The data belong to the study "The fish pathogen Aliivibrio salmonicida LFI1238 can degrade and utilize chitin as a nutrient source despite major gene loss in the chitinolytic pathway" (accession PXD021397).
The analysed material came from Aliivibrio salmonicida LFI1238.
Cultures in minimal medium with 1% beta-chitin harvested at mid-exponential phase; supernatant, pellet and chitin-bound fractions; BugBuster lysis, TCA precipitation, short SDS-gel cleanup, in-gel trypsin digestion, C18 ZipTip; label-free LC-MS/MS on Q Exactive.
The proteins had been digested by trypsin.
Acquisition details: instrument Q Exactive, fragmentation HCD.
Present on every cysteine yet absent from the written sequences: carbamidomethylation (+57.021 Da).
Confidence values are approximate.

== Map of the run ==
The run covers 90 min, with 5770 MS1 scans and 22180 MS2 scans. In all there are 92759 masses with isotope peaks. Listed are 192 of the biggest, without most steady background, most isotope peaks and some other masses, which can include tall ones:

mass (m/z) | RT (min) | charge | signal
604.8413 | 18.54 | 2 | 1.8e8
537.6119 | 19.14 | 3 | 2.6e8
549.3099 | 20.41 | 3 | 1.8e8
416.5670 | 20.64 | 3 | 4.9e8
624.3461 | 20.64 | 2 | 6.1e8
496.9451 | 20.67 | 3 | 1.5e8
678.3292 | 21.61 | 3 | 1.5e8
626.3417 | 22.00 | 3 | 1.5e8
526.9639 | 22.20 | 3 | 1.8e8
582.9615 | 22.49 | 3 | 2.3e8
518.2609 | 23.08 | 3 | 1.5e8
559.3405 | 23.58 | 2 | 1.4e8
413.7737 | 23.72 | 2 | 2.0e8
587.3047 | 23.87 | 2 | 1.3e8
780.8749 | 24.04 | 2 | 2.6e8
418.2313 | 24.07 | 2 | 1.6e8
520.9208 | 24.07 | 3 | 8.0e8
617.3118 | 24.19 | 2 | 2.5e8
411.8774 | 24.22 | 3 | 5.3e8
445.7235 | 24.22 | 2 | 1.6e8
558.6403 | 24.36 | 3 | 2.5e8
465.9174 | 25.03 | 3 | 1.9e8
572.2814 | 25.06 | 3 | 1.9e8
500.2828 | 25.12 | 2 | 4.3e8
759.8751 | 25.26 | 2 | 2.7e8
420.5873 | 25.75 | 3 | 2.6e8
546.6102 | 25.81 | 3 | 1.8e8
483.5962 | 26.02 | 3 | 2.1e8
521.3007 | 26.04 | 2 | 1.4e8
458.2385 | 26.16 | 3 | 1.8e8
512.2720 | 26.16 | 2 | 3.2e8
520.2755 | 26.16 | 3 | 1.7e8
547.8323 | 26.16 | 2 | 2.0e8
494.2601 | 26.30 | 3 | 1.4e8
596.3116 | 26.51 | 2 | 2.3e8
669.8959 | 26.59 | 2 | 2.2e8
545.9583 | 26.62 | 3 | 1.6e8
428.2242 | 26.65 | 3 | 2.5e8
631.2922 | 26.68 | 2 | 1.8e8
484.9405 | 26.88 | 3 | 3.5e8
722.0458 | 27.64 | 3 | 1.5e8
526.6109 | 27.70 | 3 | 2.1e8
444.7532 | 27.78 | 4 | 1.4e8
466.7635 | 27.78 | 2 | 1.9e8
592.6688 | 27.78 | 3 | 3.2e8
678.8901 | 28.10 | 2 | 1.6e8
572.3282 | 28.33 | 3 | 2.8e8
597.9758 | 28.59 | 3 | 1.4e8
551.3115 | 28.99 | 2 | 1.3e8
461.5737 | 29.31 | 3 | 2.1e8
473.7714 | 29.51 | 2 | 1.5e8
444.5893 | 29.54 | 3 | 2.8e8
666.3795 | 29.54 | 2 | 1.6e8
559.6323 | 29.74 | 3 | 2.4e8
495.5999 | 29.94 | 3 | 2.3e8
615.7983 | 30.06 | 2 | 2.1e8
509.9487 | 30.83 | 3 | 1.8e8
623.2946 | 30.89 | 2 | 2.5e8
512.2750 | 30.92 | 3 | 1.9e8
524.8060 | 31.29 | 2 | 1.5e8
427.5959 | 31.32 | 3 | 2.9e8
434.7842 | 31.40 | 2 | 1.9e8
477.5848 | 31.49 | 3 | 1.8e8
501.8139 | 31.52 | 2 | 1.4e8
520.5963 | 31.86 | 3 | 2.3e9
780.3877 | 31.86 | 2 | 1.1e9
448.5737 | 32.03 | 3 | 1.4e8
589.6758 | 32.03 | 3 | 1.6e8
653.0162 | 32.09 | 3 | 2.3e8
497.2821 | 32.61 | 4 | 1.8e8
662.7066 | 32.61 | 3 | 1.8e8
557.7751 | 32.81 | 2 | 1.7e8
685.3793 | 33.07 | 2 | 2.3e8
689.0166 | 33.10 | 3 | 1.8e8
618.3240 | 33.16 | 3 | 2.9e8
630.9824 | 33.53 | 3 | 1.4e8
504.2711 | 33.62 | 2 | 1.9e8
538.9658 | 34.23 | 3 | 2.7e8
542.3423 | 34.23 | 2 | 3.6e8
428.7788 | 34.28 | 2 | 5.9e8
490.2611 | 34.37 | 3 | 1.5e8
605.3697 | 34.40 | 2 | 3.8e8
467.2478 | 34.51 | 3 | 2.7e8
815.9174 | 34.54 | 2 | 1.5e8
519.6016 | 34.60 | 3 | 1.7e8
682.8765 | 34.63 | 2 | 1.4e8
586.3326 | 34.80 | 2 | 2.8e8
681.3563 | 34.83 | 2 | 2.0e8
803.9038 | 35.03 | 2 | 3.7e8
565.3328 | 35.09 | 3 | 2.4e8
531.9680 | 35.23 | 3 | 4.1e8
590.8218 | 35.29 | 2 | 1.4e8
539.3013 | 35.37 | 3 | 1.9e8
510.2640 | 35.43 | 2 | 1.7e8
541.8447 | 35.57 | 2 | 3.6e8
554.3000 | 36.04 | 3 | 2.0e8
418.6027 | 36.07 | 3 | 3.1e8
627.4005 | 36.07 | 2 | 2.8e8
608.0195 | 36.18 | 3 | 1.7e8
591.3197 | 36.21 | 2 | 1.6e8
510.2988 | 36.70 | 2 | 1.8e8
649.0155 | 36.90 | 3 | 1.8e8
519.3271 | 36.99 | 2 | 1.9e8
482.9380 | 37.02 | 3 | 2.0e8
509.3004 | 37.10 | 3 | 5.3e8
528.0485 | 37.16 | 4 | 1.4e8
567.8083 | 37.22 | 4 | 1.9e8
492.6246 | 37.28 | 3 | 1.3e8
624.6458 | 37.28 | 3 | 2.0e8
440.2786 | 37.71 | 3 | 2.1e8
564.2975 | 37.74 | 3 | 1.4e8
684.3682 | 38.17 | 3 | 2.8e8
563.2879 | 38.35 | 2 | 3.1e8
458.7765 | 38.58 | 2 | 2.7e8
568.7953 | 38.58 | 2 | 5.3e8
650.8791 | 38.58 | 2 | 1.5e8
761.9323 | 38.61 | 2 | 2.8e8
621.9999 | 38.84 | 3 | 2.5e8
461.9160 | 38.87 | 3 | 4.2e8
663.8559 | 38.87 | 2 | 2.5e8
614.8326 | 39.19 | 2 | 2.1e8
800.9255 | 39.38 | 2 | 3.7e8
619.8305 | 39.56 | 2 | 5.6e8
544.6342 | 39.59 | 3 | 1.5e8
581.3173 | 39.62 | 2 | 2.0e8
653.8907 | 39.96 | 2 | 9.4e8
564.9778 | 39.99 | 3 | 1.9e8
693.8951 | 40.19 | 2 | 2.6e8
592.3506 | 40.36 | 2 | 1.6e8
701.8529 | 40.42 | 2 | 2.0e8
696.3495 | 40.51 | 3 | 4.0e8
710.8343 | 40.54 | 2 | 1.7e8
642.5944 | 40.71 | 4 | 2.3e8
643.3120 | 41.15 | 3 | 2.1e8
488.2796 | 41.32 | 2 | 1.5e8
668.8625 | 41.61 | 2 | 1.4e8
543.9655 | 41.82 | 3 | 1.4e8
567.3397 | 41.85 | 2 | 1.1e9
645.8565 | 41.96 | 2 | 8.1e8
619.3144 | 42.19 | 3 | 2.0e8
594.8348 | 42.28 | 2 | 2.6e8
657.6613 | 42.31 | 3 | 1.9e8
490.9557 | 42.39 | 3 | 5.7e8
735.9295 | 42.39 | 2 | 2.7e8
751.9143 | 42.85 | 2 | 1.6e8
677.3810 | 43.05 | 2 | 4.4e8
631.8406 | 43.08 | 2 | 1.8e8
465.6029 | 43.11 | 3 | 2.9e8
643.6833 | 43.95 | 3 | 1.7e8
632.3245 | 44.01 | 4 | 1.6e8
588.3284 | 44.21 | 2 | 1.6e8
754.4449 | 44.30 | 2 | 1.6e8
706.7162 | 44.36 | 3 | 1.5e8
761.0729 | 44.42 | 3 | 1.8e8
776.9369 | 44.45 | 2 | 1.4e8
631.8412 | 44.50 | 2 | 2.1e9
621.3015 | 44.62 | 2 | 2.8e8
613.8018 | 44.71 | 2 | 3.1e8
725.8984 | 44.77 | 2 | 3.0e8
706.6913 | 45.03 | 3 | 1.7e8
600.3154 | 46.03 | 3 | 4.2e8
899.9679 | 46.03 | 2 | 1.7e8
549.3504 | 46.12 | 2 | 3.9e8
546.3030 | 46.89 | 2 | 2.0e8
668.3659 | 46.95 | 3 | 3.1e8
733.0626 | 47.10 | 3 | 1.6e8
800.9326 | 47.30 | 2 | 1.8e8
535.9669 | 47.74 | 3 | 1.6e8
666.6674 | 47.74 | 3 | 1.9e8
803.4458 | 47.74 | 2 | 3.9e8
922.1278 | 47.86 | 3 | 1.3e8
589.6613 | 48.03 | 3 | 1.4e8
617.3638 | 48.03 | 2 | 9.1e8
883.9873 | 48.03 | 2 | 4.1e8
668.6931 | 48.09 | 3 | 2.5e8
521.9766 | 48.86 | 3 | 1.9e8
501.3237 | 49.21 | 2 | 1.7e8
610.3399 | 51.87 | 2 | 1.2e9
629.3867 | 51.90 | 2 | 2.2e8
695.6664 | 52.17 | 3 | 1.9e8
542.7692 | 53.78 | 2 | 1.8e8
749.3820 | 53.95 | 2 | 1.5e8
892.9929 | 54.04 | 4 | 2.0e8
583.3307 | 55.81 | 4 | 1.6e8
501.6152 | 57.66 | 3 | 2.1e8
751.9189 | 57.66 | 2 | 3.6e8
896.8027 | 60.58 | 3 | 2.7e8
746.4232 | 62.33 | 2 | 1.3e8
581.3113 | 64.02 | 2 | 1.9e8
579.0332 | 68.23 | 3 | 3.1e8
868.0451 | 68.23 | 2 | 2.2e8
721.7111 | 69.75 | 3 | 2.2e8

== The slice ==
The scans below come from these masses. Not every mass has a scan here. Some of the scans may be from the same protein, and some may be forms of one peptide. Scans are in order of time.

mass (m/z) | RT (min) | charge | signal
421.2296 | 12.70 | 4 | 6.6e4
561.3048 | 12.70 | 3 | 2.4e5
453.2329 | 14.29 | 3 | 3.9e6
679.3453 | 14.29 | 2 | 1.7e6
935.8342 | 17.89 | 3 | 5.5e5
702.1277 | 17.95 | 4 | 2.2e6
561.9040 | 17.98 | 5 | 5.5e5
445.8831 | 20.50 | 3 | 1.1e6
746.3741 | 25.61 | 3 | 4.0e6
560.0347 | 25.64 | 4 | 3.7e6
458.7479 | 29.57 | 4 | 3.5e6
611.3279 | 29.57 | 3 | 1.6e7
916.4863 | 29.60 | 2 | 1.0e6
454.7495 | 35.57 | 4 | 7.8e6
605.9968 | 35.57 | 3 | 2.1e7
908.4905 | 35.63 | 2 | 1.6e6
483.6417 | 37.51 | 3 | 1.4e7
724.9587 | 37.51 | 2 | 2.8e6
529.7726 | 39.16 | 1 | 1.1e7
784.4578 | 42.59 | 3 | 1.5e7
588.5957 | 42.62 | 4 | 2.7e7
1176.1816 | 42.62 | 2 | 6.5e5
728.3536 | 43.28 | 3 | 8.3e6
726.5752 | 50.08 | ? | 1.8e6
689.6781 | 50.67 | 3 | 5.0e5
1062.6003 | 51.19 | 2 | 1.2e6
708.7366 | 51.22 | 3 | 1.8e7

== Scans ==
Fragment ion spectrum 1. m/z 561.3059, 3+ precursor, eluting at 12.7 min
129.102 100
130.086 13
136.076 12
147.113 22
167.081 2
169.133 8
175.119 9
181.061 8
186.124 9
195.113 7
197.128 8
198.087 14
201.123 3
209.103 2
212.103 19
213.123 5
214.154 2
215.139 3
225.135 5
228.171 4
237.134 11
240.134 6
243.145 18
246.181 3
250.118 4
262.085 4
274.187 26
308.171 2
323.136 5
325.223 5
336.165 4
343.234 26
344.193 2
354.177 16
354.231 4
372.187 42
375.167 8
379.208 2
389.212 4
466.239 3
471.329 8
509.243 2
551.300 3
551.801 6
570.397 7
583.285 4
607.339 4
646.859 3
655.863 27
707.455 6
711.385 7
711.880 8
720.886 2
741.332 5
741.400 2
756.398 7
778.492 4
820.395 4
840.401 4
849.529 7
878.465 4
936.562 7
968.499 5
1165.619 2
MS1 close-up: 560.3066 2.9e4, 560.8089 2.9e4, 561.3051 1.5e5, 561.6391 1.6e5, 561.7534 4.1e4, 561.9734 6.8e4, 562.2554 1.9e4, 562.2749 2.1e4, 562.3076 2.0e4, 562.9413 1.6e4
Candidates, best first:
1. GGKEPNYSAAHVKPVK 99%
Source protein: Phospho-2-dehydro-3-deoxyheptonate aldolase (aroG, B6ER72)
Explained peaks:
  129.10 y1-18
  130.09 y1-17
  136.08 Y immonium
  147.11 y1
  169.13 internal-PV-28
  186.12 internal-GK
  197.13 internal-PV
  209.10 internal-AH
  212.10 internal-PN
  225.14 b3-18
  228.17 y2-18
  237.13 internal-HV
  243.15 b3
  246.18 y2
  308.17 internal-AHV
  325.22 y3-18
  343.23 y3
  344.19 a4
  354.18 b4-18
  354.23 y6^2
  372.19 b4
  375.17 internal-PNY
  379.21 internal-AAHV
  471.33 y4
  570.40 y5
  583.29 b6
  607.34 y11^2
  646.86 y12-18^2
  655.86 y12^2
  707.46 y6
  711.39 y13-18^2
  778.49 y7
  849.53 y8
  936.56 y9

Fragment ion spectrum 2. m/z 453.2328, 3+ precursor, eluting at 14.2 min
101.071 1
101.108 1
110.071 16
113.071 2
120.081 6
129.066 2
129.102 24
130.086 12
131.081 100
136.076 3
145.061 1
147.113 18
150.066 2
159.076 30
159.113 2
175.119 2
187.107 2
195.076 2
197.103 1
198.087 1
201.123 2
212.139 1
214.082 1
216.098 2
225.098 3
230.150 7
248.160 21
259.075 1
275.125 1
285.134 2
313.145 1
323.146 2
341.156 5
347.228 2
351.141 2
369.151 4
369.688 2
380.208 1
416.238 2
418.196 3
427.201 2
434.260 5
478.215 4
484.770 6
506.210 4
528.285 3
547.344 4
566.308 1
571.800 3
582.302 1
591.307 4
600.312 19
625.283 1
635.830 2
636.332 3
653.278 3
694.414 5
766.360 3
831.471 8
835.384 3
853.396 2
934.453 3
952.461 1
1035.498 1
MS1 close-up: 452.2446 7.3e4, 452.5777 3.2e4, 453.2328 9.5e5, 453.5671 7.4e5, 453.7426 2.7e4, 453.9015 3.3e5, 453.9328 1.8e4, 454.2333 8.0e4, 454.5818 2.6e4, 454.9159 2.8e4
Candidates, best first:
1. SAGSSHHFLSVTK 99%
Source protein: Phospho-2-dehydro-3-deoxyheptonate aldolase (aroG, B6ER72)
Explained peaks:
  101.07 internal-AG-28
  101.11 K immonium
  110.07 H immonium
  120.08 F immonium
  129.07 internal-AG
  129.10 y1-18
  130.09 y1-17
  131.08 a2
  145.06 internal-GS
  147.11 y1
  159.08 b2
  159.11 internal-SV-28
  187.11 internal-SV
  197.10 internal-SH-28
  198.09 b3-18
  201.12 internal-LS
  216.10 b3
  225.10 internal-SH
  230.15 y2-18
  248.16 y2
  275.13 internal-HH
  285.13 internal-HF
  347.23 y3
  369.15 internal-GSSH
  416.24 y7^2
  434.26 y4
  484.77 y8^2
  528.29 y9^2
  547.34 y5
  571.80 y10^2
  591.31 y11-18^2
  600.31 y11^2
  635.83 y12^2
  636.33 y12^2 M+1
  694.41 y6
  831.47 y7

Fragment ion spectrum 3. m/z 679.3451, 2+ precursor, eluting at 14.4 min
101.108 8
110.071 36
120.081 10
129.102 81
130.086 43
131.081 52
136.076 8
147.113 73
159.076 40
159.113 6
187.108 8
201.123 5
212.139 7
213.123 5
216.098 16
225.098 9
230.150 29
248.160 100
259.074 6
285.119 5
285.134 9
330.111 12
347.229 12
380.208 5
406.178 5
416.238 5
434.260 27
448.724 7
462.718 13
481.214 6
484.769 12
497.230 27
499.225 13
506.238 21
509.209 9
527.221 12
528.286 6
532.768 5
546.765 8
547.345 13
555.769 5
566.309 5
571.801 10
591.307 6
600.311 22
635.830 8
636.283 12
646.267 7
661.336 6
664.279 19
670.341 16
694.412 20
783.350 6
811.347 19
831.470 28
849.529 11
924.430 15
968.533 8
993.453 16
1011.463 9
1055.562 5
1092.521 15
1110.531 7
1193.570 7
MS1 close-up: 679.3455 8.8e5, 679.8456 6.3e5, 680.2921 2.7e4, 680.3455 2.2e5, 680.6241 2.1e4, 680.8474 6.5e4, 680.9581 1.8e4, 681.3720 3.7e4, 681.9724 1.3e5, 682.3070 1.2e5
Same neutral mass as scan 2, in a different charge state and at about the same time. Shared peaks include scan 2's y6, y7, y7^2, y8^2, y9^2, y10^2, y11^2 and y12^2.
Candidates, best first:
1. SAGSSHHFLSVTK 99%
Source protein: Phospho-2-dehydro-3-deoxyheptonate aldolase (aroG, B6ER72)
Explained peaks:
  101.11 K immonium
  110.07 H immonium
  120.08 F immonium
  129.10 y1-18
  130.09 y1-17
  131.08 a2
  147.11 y1
  159.08 b2
  159.11 internal-SV-28
  187.11 internal-SV
  201.12 internal-LS
  216.10 b3
  225.10 internal-SH
  230.15 y2-18
  248.16 y2
  285.12 b4-18
  285.13 internal-HF
  347.23 y3
  406.18 b8^2
  416.24 y7^2
  434.26 y4
  462.72 b9^2
  484.77 y8^2
  497.23 b10-18^2
  499.23 a6
  506.24 b10^2
  509.21 b6-18
  527.22 b6
  528.29 y9^2
  546.77 b11-18^2
  547.35 y5
  555.77 b11^2
  571.80 y10^2
  591.31 y11-18^2
  600.31 y11^2
  635.83 y12^2
  636.28 a7
  646.27 b7-18
  664.28 b7
  670.34 parent-18^2
  694.41 y6
  783.35 a8
  811.35 b8
  831.47 y7
  924.43 b9
  968.53 y8
  993.45 b10-18
  1011.46 b10
  1055.56 y9
  1092.52 b11-18
  1110.53 b11
  1193.57 b12-18

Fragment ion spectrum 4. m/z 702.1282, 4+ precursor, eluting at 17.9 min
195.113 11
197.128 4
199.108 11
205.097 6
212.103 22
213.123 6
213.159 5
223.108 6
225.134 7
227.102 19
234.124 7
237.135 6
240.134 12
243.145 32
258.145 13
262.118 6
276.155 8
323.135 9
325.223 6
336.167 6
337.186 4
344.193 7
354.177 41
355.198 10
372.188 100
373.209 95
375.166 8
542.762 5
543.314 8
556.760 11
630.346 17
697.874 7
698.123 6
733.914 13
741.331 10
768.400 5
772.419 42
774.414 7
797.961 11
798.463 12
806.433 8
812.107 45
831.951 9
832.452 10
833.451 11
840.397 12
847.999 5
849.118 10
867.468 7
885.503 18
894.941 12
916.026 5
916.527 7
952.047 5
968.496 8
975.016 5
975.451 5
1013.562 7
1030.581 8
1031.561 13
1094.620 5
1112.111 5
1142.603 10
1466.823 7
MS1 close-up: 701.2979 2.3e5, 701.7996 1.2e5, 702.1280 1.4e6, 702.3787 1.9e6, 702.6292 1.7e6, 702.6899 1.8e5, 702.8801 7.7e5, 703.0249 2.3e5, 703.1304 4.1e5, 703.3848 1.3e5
Compared with scan 1, the neutral mass is about 1123.59 Da heavier. The peaks in common include that scan's b3 and b4. Moved by the same mass, divided by the ion's charge: that scan's y3 to 1466.82 (y14 here), y6^2 to 916.03 (y17^2 here).
Candidates, best first:
1. GGKEPNYSAAHVKPVKEQLAASGLPEK 99%
Source protein: Phospho-2-dehydro-3-deoxyheptonate aldolase (aroG, B6ER72)
Explained peaks:
  197.13 internal-PV
  199.11 internal-EP-28
  212.10 internal-PN
  225.13 b3-18
  227.10 internal-EP
  237.14 internal-HV
  243.15 b3
  258.15 y2-18
  276.16 y2
  325.22 internal-VKP
  344.19 a4
  354.18 b4-18
  355.20 y3-18
  372.19 b4
  373.21 y3
  375.17 internal-PNY
  543.31 y5
  556.76 b11^2
  630.35 y6
  697.87 parent-17^4
  698.12 parent-17^4 M+1
  733.91 y14^2
  768.40 b15^2
  772.42 y8
  797.96 y15^2
  798.46 y15^2 M+1
  812.11 y23^3
  832.45 b16^2
  885.50 y9
  916.03 y17^2
  916.53 y17^2 M+1
  975.45 b10
  1013.56 y10
  1030.58 y20^2
  1112.11 y21^2
  1142.60 y11
  1466.82 y14

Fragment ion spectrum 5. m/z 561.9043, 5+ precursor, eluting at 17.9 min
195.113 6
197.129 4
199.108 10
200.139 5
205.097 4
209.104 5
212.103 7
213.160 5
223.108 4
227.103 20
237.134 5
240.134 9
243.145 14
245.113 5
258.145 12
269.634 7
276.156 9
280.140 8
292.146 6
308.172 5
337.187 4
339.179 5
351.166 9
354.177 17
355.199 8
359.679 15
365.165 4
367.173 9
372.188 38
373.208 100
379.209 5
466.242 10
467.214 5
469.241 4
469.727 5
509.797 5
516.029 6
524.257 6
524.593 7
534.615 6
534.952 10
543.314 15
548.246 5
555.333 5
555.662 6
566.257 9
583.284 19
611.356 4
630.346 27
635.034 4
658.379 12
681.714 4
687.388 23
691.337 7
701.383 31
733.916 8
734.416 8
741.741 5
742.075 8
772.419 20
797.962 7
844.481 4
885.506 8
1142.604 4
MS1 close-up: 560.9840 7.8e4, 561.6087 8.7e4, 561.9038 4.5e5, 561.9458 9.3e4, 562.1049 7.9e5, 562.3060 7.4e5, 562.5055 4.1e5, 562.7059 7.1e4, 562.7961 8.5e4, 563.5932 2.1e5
Same neutral mass as scan 4, in a different charge state and at about the same time. Shared peaks include that scan's y3, y5, y6, y8, y9, y11, y14^2 and y15^2.
Candidates, best first:
1. GGKEPNYSAAHVKPVKEQLAASGLPEK 99%
Source protein: Phospho-2-dehydro-3-deoxyheptonate aldolase (aroG, B6ER72)
Explained peaks:
  197.13 internal-PV
  199.11 internal-EP-28
  209.10 internal-AH
  212.10 internal-PN
  227.10 internal-EP
  237.13 internal-HV
  243.15 b3
  258.15 y2-18
  276.16 y2
  280.14 internal-AAH
  292.15 b6^2
  308.17 internal-AHV
  354.18 b4-18
  355.20 y3-18
  365.17 b7-17^2
  367.17 internal-SAAH
  372.19 b4
  373.21 y3
  379.21 internal-AAHV
  469.24 b5
  543.31 y5
  548.25 b11-17^2
  566.26 b6-17
  583.28 b6
  630.35 y6
  658.38 y19^3
  687.39 y20^3
  701.38 y7
  733.92 y14^2
  734.42 y14^2 M+1
  741.74 y21^3
  742.08 y21^3 M+1
  772.42 y8
  797.96 y15^2
  885.51 y9
  1142.60 y11

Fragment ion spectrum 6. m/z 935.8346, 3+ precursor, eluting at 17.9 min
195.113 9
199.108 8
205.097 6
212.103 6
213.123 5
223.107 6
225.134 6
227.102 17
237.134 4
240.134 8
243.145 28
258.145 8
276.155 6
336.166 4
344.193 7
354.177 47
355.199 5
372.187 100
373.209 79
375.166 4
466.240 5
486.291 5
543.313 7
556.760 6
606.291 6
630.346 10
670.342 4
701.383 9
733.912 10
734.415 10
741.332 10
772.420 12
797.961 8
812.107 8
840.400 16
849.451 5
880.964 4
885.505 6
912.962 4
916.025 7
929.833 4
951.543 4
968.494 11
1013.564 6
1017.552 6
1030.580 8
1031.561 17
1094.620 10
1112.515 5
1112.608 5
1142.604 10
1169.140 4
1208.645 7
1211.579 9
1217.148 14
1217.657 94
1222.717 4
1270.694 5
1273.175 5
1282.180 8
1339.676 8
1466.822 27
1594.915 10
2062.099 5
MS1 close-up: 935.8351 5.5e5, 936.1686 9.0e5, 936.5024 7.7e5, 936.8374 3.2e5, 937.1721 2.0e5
Same neutral mass as scan 4, in a different charge state and at about the same time. Shared peaks include scan 4's y9, y10, y11, y14, y14^2, y15^2, y17^2 and y20^2.
Candidates, best first:
1. GGKEPNYSAAHVKPVKEQLAASGLPEK 99%
Source protein: Phospho-2-dehydro-3-deoxyheptonate aldolase (aroG, B6ER72)
Explained peaks:
  199.11 internal-EP-28
  212.10 internal-PN
  225.13 b3-18
  227.10 internal-EP
  237.13 internal-HV
  243.15 b3
  258.15 y2-18
  276.16 y2
  344.19 a4
  354.18 b4-18
  355.20 y3-18
  372.19 b4
  373.21 y3
  375.17 internal-PNY
  486.29 y4
  543.31 y5
  556.76 b11^2
  606.29 b12^2
  630.35 y6
  670.34 b13^2
  701.38 y7
  733.91 y14^2
  734.42 y14^2 M+1
  772.42 y8
  797.96 y15^2
  885.51 y9
  916.03 y17^2
  929.83 parent-18^3
  951.54 y18^2
  1013.56 y10
  1030.58 y20^2
  1112.52 b11
  1142.60 y11
  1169.14 y22^2
  1208.65 b24-17^2
  1211.58 b12
  1217.15 b24^2
  1217.66 y23^2
  1270.69 y12
  1273.18 y24-18^2
  1282.18 y24^2
  1339.68 b13
  1466.82 y14
  1594.92 y15

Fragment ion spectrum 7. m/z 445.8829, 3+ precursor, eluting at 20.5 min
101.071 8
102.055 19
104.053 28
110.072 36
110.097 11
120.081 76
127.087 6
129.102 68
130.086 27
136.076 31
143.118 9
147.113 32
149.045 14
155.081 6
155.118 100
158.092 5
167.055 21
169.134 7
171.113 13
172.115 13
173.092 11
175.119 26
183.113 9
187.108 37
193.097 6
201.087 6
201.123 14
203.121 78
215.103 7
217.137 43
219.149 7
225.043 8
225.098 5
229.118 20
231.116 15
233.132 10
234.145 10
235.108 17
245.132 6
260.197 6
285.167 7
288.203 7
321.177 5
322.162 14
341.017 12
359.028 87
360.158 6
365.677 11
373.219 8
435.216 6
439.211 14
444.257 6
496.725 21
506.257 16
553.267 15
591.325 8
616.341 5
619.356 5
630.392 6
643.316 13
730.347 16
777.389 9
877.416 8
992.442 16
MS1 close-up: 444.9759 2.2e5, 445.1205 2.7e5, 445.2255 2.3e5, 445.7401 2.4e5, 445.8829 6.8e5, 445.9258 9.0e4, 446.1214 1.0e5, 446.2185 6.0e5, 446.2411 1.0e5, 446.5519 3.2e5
Candidates, best first:
1. VMIDFSHANSSK 99%
Source protein: Phospho-2-dehydro-3-deoxyheptonate aldolase (aroG, B6ER72)
Explained peaks:
  104.05 M immonium
  110.07 H immonium
  120.08 F immonium
  129.10 y1-18
  130.09 y1-17
  147.11 y1
  203.12 a2
  231.12 b2
  234.15 y2
  321.18 y3
  322.16 y6^2
  360.16 internal-MID
  365.68 y7^2
  435.22 y4
  439.21 y8^2
  496.73 y9^2
  506.26 y5
  553.27 y10^2
  643.32 y6
  730.35 y7
  877.42 y8
  992.44 y9

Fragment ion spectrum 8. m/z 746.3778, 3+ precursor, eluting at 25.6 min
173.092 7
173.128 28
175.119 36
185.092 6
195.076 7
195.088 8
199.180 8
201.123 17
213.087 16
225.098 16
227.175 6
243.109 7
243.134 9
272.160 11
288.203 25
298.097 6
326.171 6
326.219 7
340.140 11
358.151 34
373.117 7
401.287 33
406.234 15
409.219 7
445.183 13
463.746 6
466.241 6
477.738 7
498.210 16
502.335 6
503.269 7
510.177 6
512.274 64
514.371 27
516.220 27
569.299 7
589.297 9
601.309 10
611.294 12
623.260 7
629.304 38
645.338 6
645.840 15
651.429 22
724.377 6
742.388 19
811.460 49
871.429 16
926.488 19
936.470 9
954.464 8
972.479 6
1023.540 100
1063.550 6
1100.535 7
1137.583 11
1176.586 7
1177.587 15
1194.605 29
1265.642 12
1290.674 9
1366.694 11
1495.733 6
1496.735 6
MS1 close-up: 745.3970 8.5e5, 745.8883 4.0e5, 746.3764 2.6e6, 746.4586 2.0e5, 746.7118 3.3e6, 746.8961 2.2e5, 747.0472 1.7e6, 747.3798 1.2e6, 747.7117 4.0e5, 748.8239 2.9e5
Candidates, best first:
1. YGHSAIIETAGNPDCHIILR 99%
Source protein: Phospho-2-dehydro-3-deoxyheptonate aldolase (aroG, B6ER72)
Explained peaks:
  173.09 internal-TA
  175.12 y1
  185.09 internal-PD-28
  195.09 internal-GH
  199.18 internal-II-28
  213.09 internal-PD
  225.10 internal-HS
  227.18 internal-II
  243.11 internal-AGN
  243.13 internal-IE
  272.16 internal-SAI
  288.20 y2
  298.10 internal-CH
  326.22 y5^2
  340.14 b3-18
  358.15 b3
  373.12 internal-PDC
  401.29 y3
  406.23 y6^2
  409.22 internal-HSAI
  445.18 b4
  463.75 y7^2
  477.74 b9-18^2
  498.21 b5-18
  503.27 y8-18^2
  510.18 internal-PDCH
  512.27 y8^2
  514.37 y4
  516.22 b5
  569.30 y9^2
  589.30 y10-17^2
  601.31 a6
  611.29 b6-18
  623.26 internal-PDCHI
  629.30 b6
  651.43 y5
  724.38 b7-18
  742.39 b7
  811.46 y6
  871.43 b8
  926.49 y7
  954.46 b9-18
  972.48 b9
  1023.54 y8
  1100.54 b11
  1137.58 y9
  1176.59 y10-18
  1177.59 y10-17
  1194.61 y10
  1265.64 y11
  1366.69 y12
  1495.73 y13
  1496.74 y13 M+1

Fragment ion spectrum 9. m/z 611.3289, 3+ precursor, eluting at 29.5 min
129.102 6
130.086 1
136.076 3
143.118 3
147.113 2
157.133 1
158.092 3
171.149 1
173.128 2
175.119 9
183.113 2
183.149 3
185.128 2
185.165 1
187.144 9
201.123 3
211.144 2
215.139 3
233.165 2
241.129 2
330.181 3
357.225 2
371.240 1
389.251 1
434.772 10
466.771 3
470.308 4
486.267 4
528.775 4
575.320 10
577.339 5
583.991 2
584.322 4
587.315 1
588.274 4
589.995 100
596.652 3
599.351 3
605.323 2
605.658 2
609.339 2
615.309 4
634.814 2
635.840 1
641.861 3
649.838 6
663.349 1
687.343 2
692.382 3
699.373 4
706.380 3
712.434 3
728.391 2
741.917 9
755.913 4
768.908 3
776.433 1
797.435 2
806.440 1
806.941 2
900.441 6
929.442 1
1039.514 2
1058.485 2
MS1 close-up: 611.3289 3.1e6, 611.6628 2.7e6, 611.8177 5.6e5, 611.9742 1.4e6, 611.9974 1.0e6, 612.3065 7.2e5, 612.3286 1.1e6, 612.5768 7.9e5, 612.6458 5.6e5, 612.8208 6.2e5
Candidates, best first:
1. TLRDELGDRLEIVM(+15.99)R 99%
Source protein: Phospho-2-dehydro-3-deoxyheptonate aldolase (aroG, B6ER72)
Explained peaks:
  158.09 y1-17
  175.12 y1
  187.14 a2
  215.14 b2
  357.23 y3-64
  371.24 b3
  434.77 y7-64^2
  466.77 y7^2
  470.31 y4-64
  486.27 b4
  528.78 b9^2
  577.34 y10-64^2
  587.32 a5
  590.00 parent-64^3
  599.35 y5-64
  605.32 parent-18^3
  605.66 parent-17^3
  609.34 y10^2
  615.31 b5
  649.84 b11^2
  663.35 y5
  706.38 b12^2
  712.43 y6-64
  728.39 b6
  755.91 b13^2
  776.43 y6
  900.44 b8
  1039.51 b9-17

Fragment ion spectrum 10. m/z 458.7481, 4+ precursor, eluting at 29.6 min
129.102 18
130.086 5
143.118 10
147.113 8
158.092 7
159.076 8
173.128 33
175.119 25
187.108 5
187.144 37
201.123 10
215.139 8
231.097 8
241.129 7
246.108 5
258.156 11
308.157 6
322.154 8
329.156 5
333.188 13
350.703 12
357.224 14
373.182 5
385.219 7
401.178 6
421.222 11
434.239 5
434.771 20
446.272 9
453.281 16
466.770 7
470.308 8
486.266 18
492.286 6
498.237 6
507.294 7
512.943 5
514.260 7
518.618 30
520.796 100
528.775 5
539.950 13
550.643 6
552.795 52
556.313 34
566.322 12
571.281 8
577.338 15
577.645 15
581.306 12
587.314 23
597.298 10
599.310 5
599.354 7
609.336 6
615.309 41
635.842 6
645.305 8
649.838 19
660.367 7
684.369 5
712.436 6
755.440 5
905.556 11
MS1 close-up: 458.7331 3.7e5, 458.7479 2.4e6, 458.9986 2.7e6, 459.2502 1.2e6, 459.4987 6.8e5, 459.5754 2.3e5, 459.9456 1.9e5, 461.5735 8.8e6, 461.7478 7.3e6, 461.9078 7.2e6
Same neutral mass as scan 9, in a different charge state and at about the same time. Recurring here: that scan's b2, b4, b5, b9^2, b11^2, y1, y7^2 and y10^2.
Candidates, best first:
1. TLRDELGDRLEIVM(+15.99)R 99%
Source protein: Phospho-2-dehydro-3-deoxyheptonate aldolase (aroG, B6ER72)
Explained peaks:
  158.09 y1-17
  175.12 y1
  187.14 a2
  215.14 b2
  258.16 y2-64
  308.16 b5^2
  322.15 y2
  329.16 internal-GDR
  357.22 y3-64
  385.22 internal-LRD
  401.18 internal-RDE
  421.22 y3
  434.77 y7-64^2
  466.77 y7^2
  470.31 y4-64
  486.27 b4
  514.26 internal-LRDE
  520.80 y9-64^2
  528.78 b9^2
  539.95 y13^3
  552.80 y9^2
  577.34 y10-64^2
  577.65 y14^3
  587.31 a5
  597.30 b5-18
  599.35 y5-64
  609.34 y10^2
  615.31 b5
  649.84 b11^2
  712.44 y6-64

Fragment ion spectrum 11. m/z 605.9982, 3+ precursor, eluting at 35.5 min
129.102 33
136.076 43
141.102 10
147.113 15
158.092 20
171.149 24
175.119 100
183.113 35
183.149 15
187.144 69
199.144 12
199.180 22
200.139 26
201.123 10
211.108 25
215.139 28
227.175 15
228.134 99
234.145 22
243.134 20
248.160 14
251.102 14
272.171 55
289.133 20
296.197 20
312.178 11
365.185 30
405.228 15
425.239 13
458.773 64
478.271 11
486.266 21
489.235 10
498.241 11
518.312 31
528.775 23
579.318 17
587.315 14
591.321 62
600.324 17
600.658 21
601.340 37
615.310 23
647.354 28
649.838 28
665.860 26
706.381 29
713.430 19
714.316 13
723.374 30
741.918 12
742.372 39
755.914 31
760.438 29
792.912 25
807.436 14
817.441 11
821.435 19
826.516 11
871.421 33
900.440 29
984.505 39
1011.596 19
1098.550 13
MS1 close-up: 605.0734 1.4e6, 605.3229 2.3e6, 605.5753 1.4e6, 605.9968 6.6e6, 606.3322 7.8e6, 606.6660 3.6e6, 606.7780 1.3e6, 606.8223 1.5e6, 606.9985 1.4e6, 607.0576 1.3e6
Against scan 10, this peptide measures about 15.99 Da lighter. Shared peaks include scan 10's b2, b4, b5, b9^2, b11^2 and y1. Moved by the same mass, divided by the ion's charge: scan 10's y3 to 405.23, y7^2 to 458.77, y10^2 to 601.34.
Candidates, best first:
1. TLRDELGDRLEIVMR 99%
Source protein: Phospho-2-dehydro-3-deoxyheptonate aldolase (aroG, B6ER72)
Explained peaks:
  158.09 y1-17
  175.12 y1
  187.14 a2
  215.14 b2
  243.13 internal-EL
  289.13 y2-17
  405.23 y3
  458.77 y7^2
  486.27 b4
  518.31 y4
  528.78 b9^2
  587.32 a5
  600.32 parent-17^3
  600.66 parent-17^3 M+1
  601.34 y10^2
  615.31 b5
  647.35 y5
  649.84 b11^2
  665.86 y11^2
  706.38 b12^2
  723.37 y12^2
  755.91 b13^2
  760.44 y6
  792.91 y13-17^2
  821.44 b14^2
  900.44 b8

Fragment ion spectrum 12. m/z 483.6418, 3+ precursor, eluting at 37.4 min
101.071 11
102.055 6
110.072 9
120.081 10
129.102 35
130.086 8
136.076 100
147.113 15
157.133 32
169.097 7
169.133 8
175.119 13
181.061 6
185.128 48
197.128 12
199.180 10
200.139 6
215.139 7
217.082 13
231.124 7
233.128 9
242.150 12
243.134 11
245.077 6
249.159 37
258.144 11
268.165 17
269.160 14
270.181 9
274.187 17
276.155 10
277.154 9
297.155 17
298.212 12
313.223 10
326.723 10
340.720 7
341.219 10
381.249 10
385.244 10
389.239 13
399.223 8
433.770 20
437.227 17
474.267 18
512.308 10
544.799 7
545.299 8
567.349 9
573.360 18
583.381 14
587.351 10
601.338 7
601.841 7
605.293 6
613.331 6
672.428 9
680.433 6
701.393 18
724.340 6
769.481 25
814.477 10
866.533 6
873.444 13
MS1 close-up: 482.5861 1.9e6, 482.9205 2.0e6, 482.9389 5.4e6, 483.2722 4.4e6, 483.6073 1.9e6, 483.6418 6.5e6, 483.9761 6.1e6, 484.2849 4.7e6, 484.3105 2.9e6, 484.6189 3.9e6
Candidates, best first:
1. VKELLPPVAILEK 99%
Source protein: Phospho-2-dehydro-3-deoxyheptonate aldolase (aroG, B6ER72)
Explained peaks:
  102.06 E immonium
  129.10 y1-18
  130.09 y1-17
  147.11 y1
  258.14 y2-18
  276.16 y2
  340.72 b6^2
  385.24 y7^2
  389.24 y3
  433.77 y8^2
  573.36 y5
  583.38 b5
  672.43 y6
  680.43 b6
  769.48 y7
  866.53 y8

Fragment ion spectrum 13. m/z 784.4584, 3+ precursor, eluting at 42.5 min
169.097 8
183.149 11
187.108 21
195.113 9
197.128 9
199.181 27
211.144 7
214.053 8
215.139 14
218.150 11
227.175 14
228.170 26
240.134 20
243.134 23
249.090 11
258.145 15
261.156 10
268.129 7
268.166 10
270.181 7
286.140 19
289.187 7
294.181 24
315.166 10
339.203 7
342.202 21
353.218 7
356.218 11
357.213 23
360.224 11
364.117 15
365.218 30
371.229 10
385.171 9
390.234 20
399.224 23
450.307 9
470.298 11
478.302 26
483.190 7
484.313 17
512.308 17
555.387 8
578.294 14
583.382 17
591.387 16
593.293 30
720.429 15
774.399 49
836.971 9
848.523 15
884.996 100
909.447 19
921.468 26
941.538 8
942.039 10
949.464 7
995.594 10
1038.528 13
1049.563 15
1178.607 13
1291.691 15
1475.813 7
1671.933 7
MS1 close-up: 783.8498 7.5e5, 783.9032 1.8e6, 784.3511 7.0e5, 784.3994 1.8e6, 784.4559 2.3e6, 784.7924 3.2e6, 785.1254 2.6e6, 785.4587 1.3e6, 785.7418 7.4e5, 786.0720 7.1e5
Compared with scan 12, the neutral mass is about 902.45 Da heavier. The peaks in common include that scan's b5. Shifted by that mass: scan 12's y1 to 1049.56 (y10 here), y2 to 1178.61 (y11 here), y3 to 1291.69 (y12 here), y5 to 1475.81 (y14 here), y7 to 1671.93 (y16 here).
Candidates, best first:
1. VKELLPPVAILEKFPATDTAAK 99%
Source protein: Phospho-2-dehydro-3-deoxyheptonate aldolase (aroG, B6ER72)
Explained peaks:
  187.11 y4-17^2
  211.14 b2-17
  218.15 y2
  228.17 b2
  268.17 internal-PVA
  289.19 y3
  294.18 internal-PPV
  339.20 b3-18
  353.22 internal-KEL-18
  356.22 internal-ELL
  357.21 b3
  365.22 internal-PPVA
  371.23 internal-KEL
  385.17 internal-PATD
  390.23 y4
  470.30 b4
  478.30 internal-PPVAI
  484.31 internal-KELL
  555.39 a5
  583.38 b5
  591.39 internal-PPVAIL
  774.40 y8
  885.00 y17^2
  921.47 y9
  941.54 y18^2
  942.04 y18^2 M+1
  1049.56 y10
  1178.61 y11
  1291.69 y12
  1475.81 y14
  1671.93 y16

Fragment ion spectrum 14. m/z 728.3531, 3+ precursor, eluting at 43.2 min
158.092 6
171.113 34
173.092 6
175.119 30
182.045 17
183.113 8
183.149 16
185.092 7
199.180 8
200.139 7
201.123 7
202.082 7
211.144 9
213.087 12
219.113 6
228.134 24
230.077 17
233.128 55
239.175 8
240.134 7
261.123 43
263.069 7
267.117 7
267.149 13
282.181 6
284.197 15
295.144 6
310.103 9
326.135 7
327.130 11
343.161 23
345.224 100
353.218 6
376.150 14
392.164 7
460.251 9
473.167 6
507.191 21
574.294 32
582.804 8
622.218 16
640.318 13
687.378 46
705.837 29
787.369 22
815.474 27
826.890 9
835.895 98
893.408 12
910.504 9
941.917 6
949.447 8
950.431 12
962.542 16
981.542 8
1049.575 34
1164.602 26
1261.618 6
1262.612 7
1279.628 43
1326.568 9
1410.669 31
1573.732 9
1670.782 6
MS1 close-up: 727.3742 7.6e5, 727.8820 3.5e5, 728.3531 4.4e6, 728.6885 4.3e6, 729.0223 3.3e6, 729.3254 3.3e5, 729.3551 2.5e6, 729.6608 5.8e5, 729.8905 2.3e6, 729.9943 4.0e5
Candidates, best first:
1. GLINDPYMDDSFKLNDGLR 99%
Source protein: Phospho-2-dehydro-3-deoxyheptonate aldolase (aroG, B6ER72)
Explained peaks:
  158.09 y1-17
  171.11 b2
  175.12 y1
  185.09 internal-DP-28
  200.14 internal-IN-28
  202.08 internal-ND-28
  213.09 internal-DP
  228.13 internal-IN
  230.08 internal-ND
  233.13 internal-PY-28
  261.12 internal-PY
  284.20 b3
  327.13 internal-NDP
  343.16 internal-IND
  345.22 y3
  376.15 internal-DPY
  392.16 internal-PYM
  460.25 y4
  507.19 internal-DPYM
  574.29 y5
  582.80 y10^2
  622.22 internal-PYMDD
  640.32 y11^2
  687.38 y6
  705.84 y12^2
  787.37 y13^2
  815.47 y7
  826.89 y14-18^2
  835.90 y14^2
  893.41 y15^2
  941.92 y16-17^2
  950.43 y16^2
  962.54 y8
  1049.58 y9
  1164.60 y10
  1261.62 y11-18
  1262.61 y11-17
  1279.63 y11
  1410.67 y12
  1573.73 y13
  1670.78 y14

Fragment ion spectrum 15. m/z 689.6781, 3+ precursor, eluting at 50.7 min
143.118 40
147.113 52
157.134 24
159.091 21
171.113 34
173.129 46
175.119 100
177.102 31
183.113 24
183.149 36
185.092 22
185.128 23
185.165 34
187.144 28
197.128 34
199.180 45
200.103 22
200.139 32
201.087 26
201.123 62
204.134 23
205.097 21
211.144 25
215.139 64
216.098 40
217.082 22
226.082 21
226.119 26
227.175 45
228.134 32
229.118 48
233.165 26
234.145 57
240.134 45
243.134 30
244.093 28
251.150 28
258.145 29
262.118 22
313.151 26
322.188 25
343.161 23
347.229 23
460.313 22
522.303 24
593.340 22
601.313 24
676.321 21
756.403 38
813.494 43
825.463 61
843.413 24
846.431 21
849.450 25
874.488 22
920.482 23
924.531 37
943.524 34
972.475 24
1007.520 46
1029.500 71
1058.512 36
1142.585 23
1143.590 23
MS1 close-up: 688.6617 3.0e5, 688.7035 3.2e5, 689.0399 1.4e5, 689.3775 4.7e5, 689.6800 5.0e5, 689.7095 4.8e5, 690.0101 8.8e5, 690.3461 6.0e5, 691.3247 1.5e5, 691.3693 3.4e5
Candidates, best first:
1. GSLDDPSQFLSAM(+15.99)NQLLSK 90%
Source protein: Chaperone protein HtpG (htpG, B6EHJ9)
Explained peaks:
  147.11 y1
  234.15 y2
  240.13 b3-18
  258.15 b3
  347.23 y3
  460.31 y4
  849.45 y7
  920.48 y8
  943.52 y9-64
  1007.52 y9

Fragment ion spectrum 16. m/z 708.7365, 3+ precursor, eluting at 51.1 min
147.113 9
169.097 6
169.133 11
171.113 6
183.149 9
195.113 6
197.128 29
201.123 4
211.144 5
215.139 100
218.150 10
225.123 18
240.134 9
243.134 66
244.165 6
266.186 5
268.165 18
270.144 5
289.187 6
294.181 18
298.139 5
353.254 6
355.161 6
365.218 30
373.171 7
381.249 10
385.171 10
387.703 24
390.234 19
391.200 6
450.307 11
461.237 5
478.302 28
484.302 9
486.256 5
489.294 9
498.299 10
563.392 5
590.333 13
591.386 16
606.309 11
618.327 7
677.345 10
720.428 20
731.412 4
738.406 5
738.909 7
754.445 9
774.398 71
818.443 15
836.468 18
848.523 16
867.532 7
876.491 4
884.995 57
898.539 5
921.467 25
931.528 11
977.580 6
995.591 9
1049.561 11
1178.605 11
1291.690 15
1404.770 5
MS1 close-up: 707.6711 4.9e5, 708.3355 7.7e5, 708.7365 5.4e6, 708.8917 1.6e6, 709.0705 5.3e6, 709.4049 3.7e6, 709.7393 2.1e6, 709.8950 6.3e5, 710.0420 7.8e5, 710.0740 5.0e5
Compared with scan 13, this peptide measures about 227.17 Da lighter. Shared peaks include scan 13's y3, y4, y8, y9, y10, y11, y12 and y17^2. Shifted by that mass: that scan's b4 to 243.13 (b2 here).
Candidates, best first:
1. ELLPPVAILEKFPATDTAAK 99%
Source protein: Phospho-2-dehydro-3-deoxyheptonate aldolase (aroG, B6ER72)
Explained peaks:
  147.11 y1
  169.10 internal-PA
  169.13 internal-PV-28
  183.15 internal-LP-28
  195.11 internal-PP
  197.13 internal-PV
  201.12 y2-17
  211.14 internal-LP
  215.14 a2
  218.15 y2
  225.12 b2-18
  243.13 b2
  268.17 internal-PVA
  270.14 internal-PAT
  289.19 y3
  294.18 internal-PPV
  365.22 internal-PPVA
  381.25 internal-PVAI
  385.17 internal-PATD
  387.70 y8^2
  390.23 y4
  461.24 y9^2
  478.30 internal-PPVAI
  590.33 y17^3
  591.39 internal-PPVAIL
  606.31 y6
  677.35 y7
  720.43 b7
  738.41 y14^2
  738.91 y14^2 M+1
  774.40 y8
  836.47 y16^2
  885.00 y17^2
  921.47 y9
  1049.56 y10
  1178.61 y11
  1291.69 y12
  1404.77 y13
Probable co-eluting peptide: GIDSLLSIVQM(+15.99)PK, charge 2, m/z 708.89; its peaks: b2 171.11, y2 244.17, b4 373.17, y3 391.20, b5 486.26, y5 618.33, y6 731.41, y7 818.44, y8 931.53

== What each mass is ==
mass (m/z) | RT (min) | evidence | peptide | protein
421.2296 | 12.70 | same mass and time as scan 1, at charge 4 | GGKEPNYSAAHVKPVK | aroG
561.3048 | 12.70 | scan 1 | GGKEPNYSAAHVKPVK | aroG
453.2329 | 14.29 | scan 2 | SAGSSHHFLSVTK | aroG
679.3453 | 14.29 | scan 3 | SAGSSHHFLSVTK | aroG
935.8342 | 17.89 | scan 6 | GGKEPNYSAAHVKPVKEQLAASGLPEK | aroG
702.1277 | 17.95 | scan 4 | GGKEPNYSAAHVKPVKEQLAASGLPEK | aroG
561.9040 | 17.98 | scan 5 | GGKEPNYSAAHVKPVKEQLAASGLPEK | aroG
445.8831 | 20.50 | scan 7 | VMIDFSHANSSK | aroG
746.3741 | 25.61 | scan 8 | YGHSAIIETAGNPDCHIILR | aroG
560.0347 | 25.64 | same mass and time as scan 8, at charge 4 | YGHSAIIETAGNPDCHIILR | aroG
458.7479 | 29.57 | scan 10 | TLRDELGDRLEIVM(+15.99)R | aroG
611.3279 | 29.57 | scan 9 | TLRDELGDRLEIVM(+15.99)R | aroG
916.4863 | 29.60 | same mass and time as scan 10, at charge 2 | TLRDELGDRLEIVM(+15.99)R | aroG
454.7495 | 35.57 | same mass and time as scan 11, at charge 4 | TLRDELGDRLEIVMR | aroG
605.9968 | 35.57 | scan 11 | TLRDELGDRLEIVMR | aroG
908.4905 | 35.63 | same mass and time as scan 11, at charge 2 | TLRDELGDRLEIVMR | aroG
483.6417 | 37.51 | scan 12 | VKELLPPVAILEK | aroG
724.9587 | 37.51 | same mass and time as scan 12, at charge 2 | VKELLPPVAILEK | aroG
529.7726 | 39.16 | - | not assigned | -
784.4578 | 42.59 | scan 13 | VKELLPPVAILEKFPATDTAAK | aroG
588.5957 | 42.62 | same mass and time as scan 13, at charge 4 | VKELLPPVAILEKFPATDTAAK | aroG
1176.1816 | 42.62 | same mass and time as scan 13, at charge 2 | VKELLPPVAILEKFPATDTAAK | aroG
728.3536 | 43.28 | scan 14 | GLINDPYMDDSFKLNDGLR | aroG
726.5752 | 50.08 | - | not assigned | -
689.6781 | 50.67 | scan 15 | GSLDDPSQFLSAM(+15.99)NQLLSK | htpG
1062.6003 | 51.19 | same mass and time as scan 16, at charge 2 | ELLPPVAILEKFPATDTAAK | aroG
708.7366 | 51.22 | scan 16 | ELLPPVAILEKFPATDTAAK | aroG

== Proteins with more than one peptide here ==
- Scans 1, 2, 3, 4, 5, 6, 7, 8, 9, 10, 11, 12, 13, 14 and 16: 10 peptides of Phospho-2-dehydro-3-deoxyheptonate aldolase (aroG, B6ER72). These scans cover residues 12-33, 77-91, 105-123 and 201-272 of its 350 residues.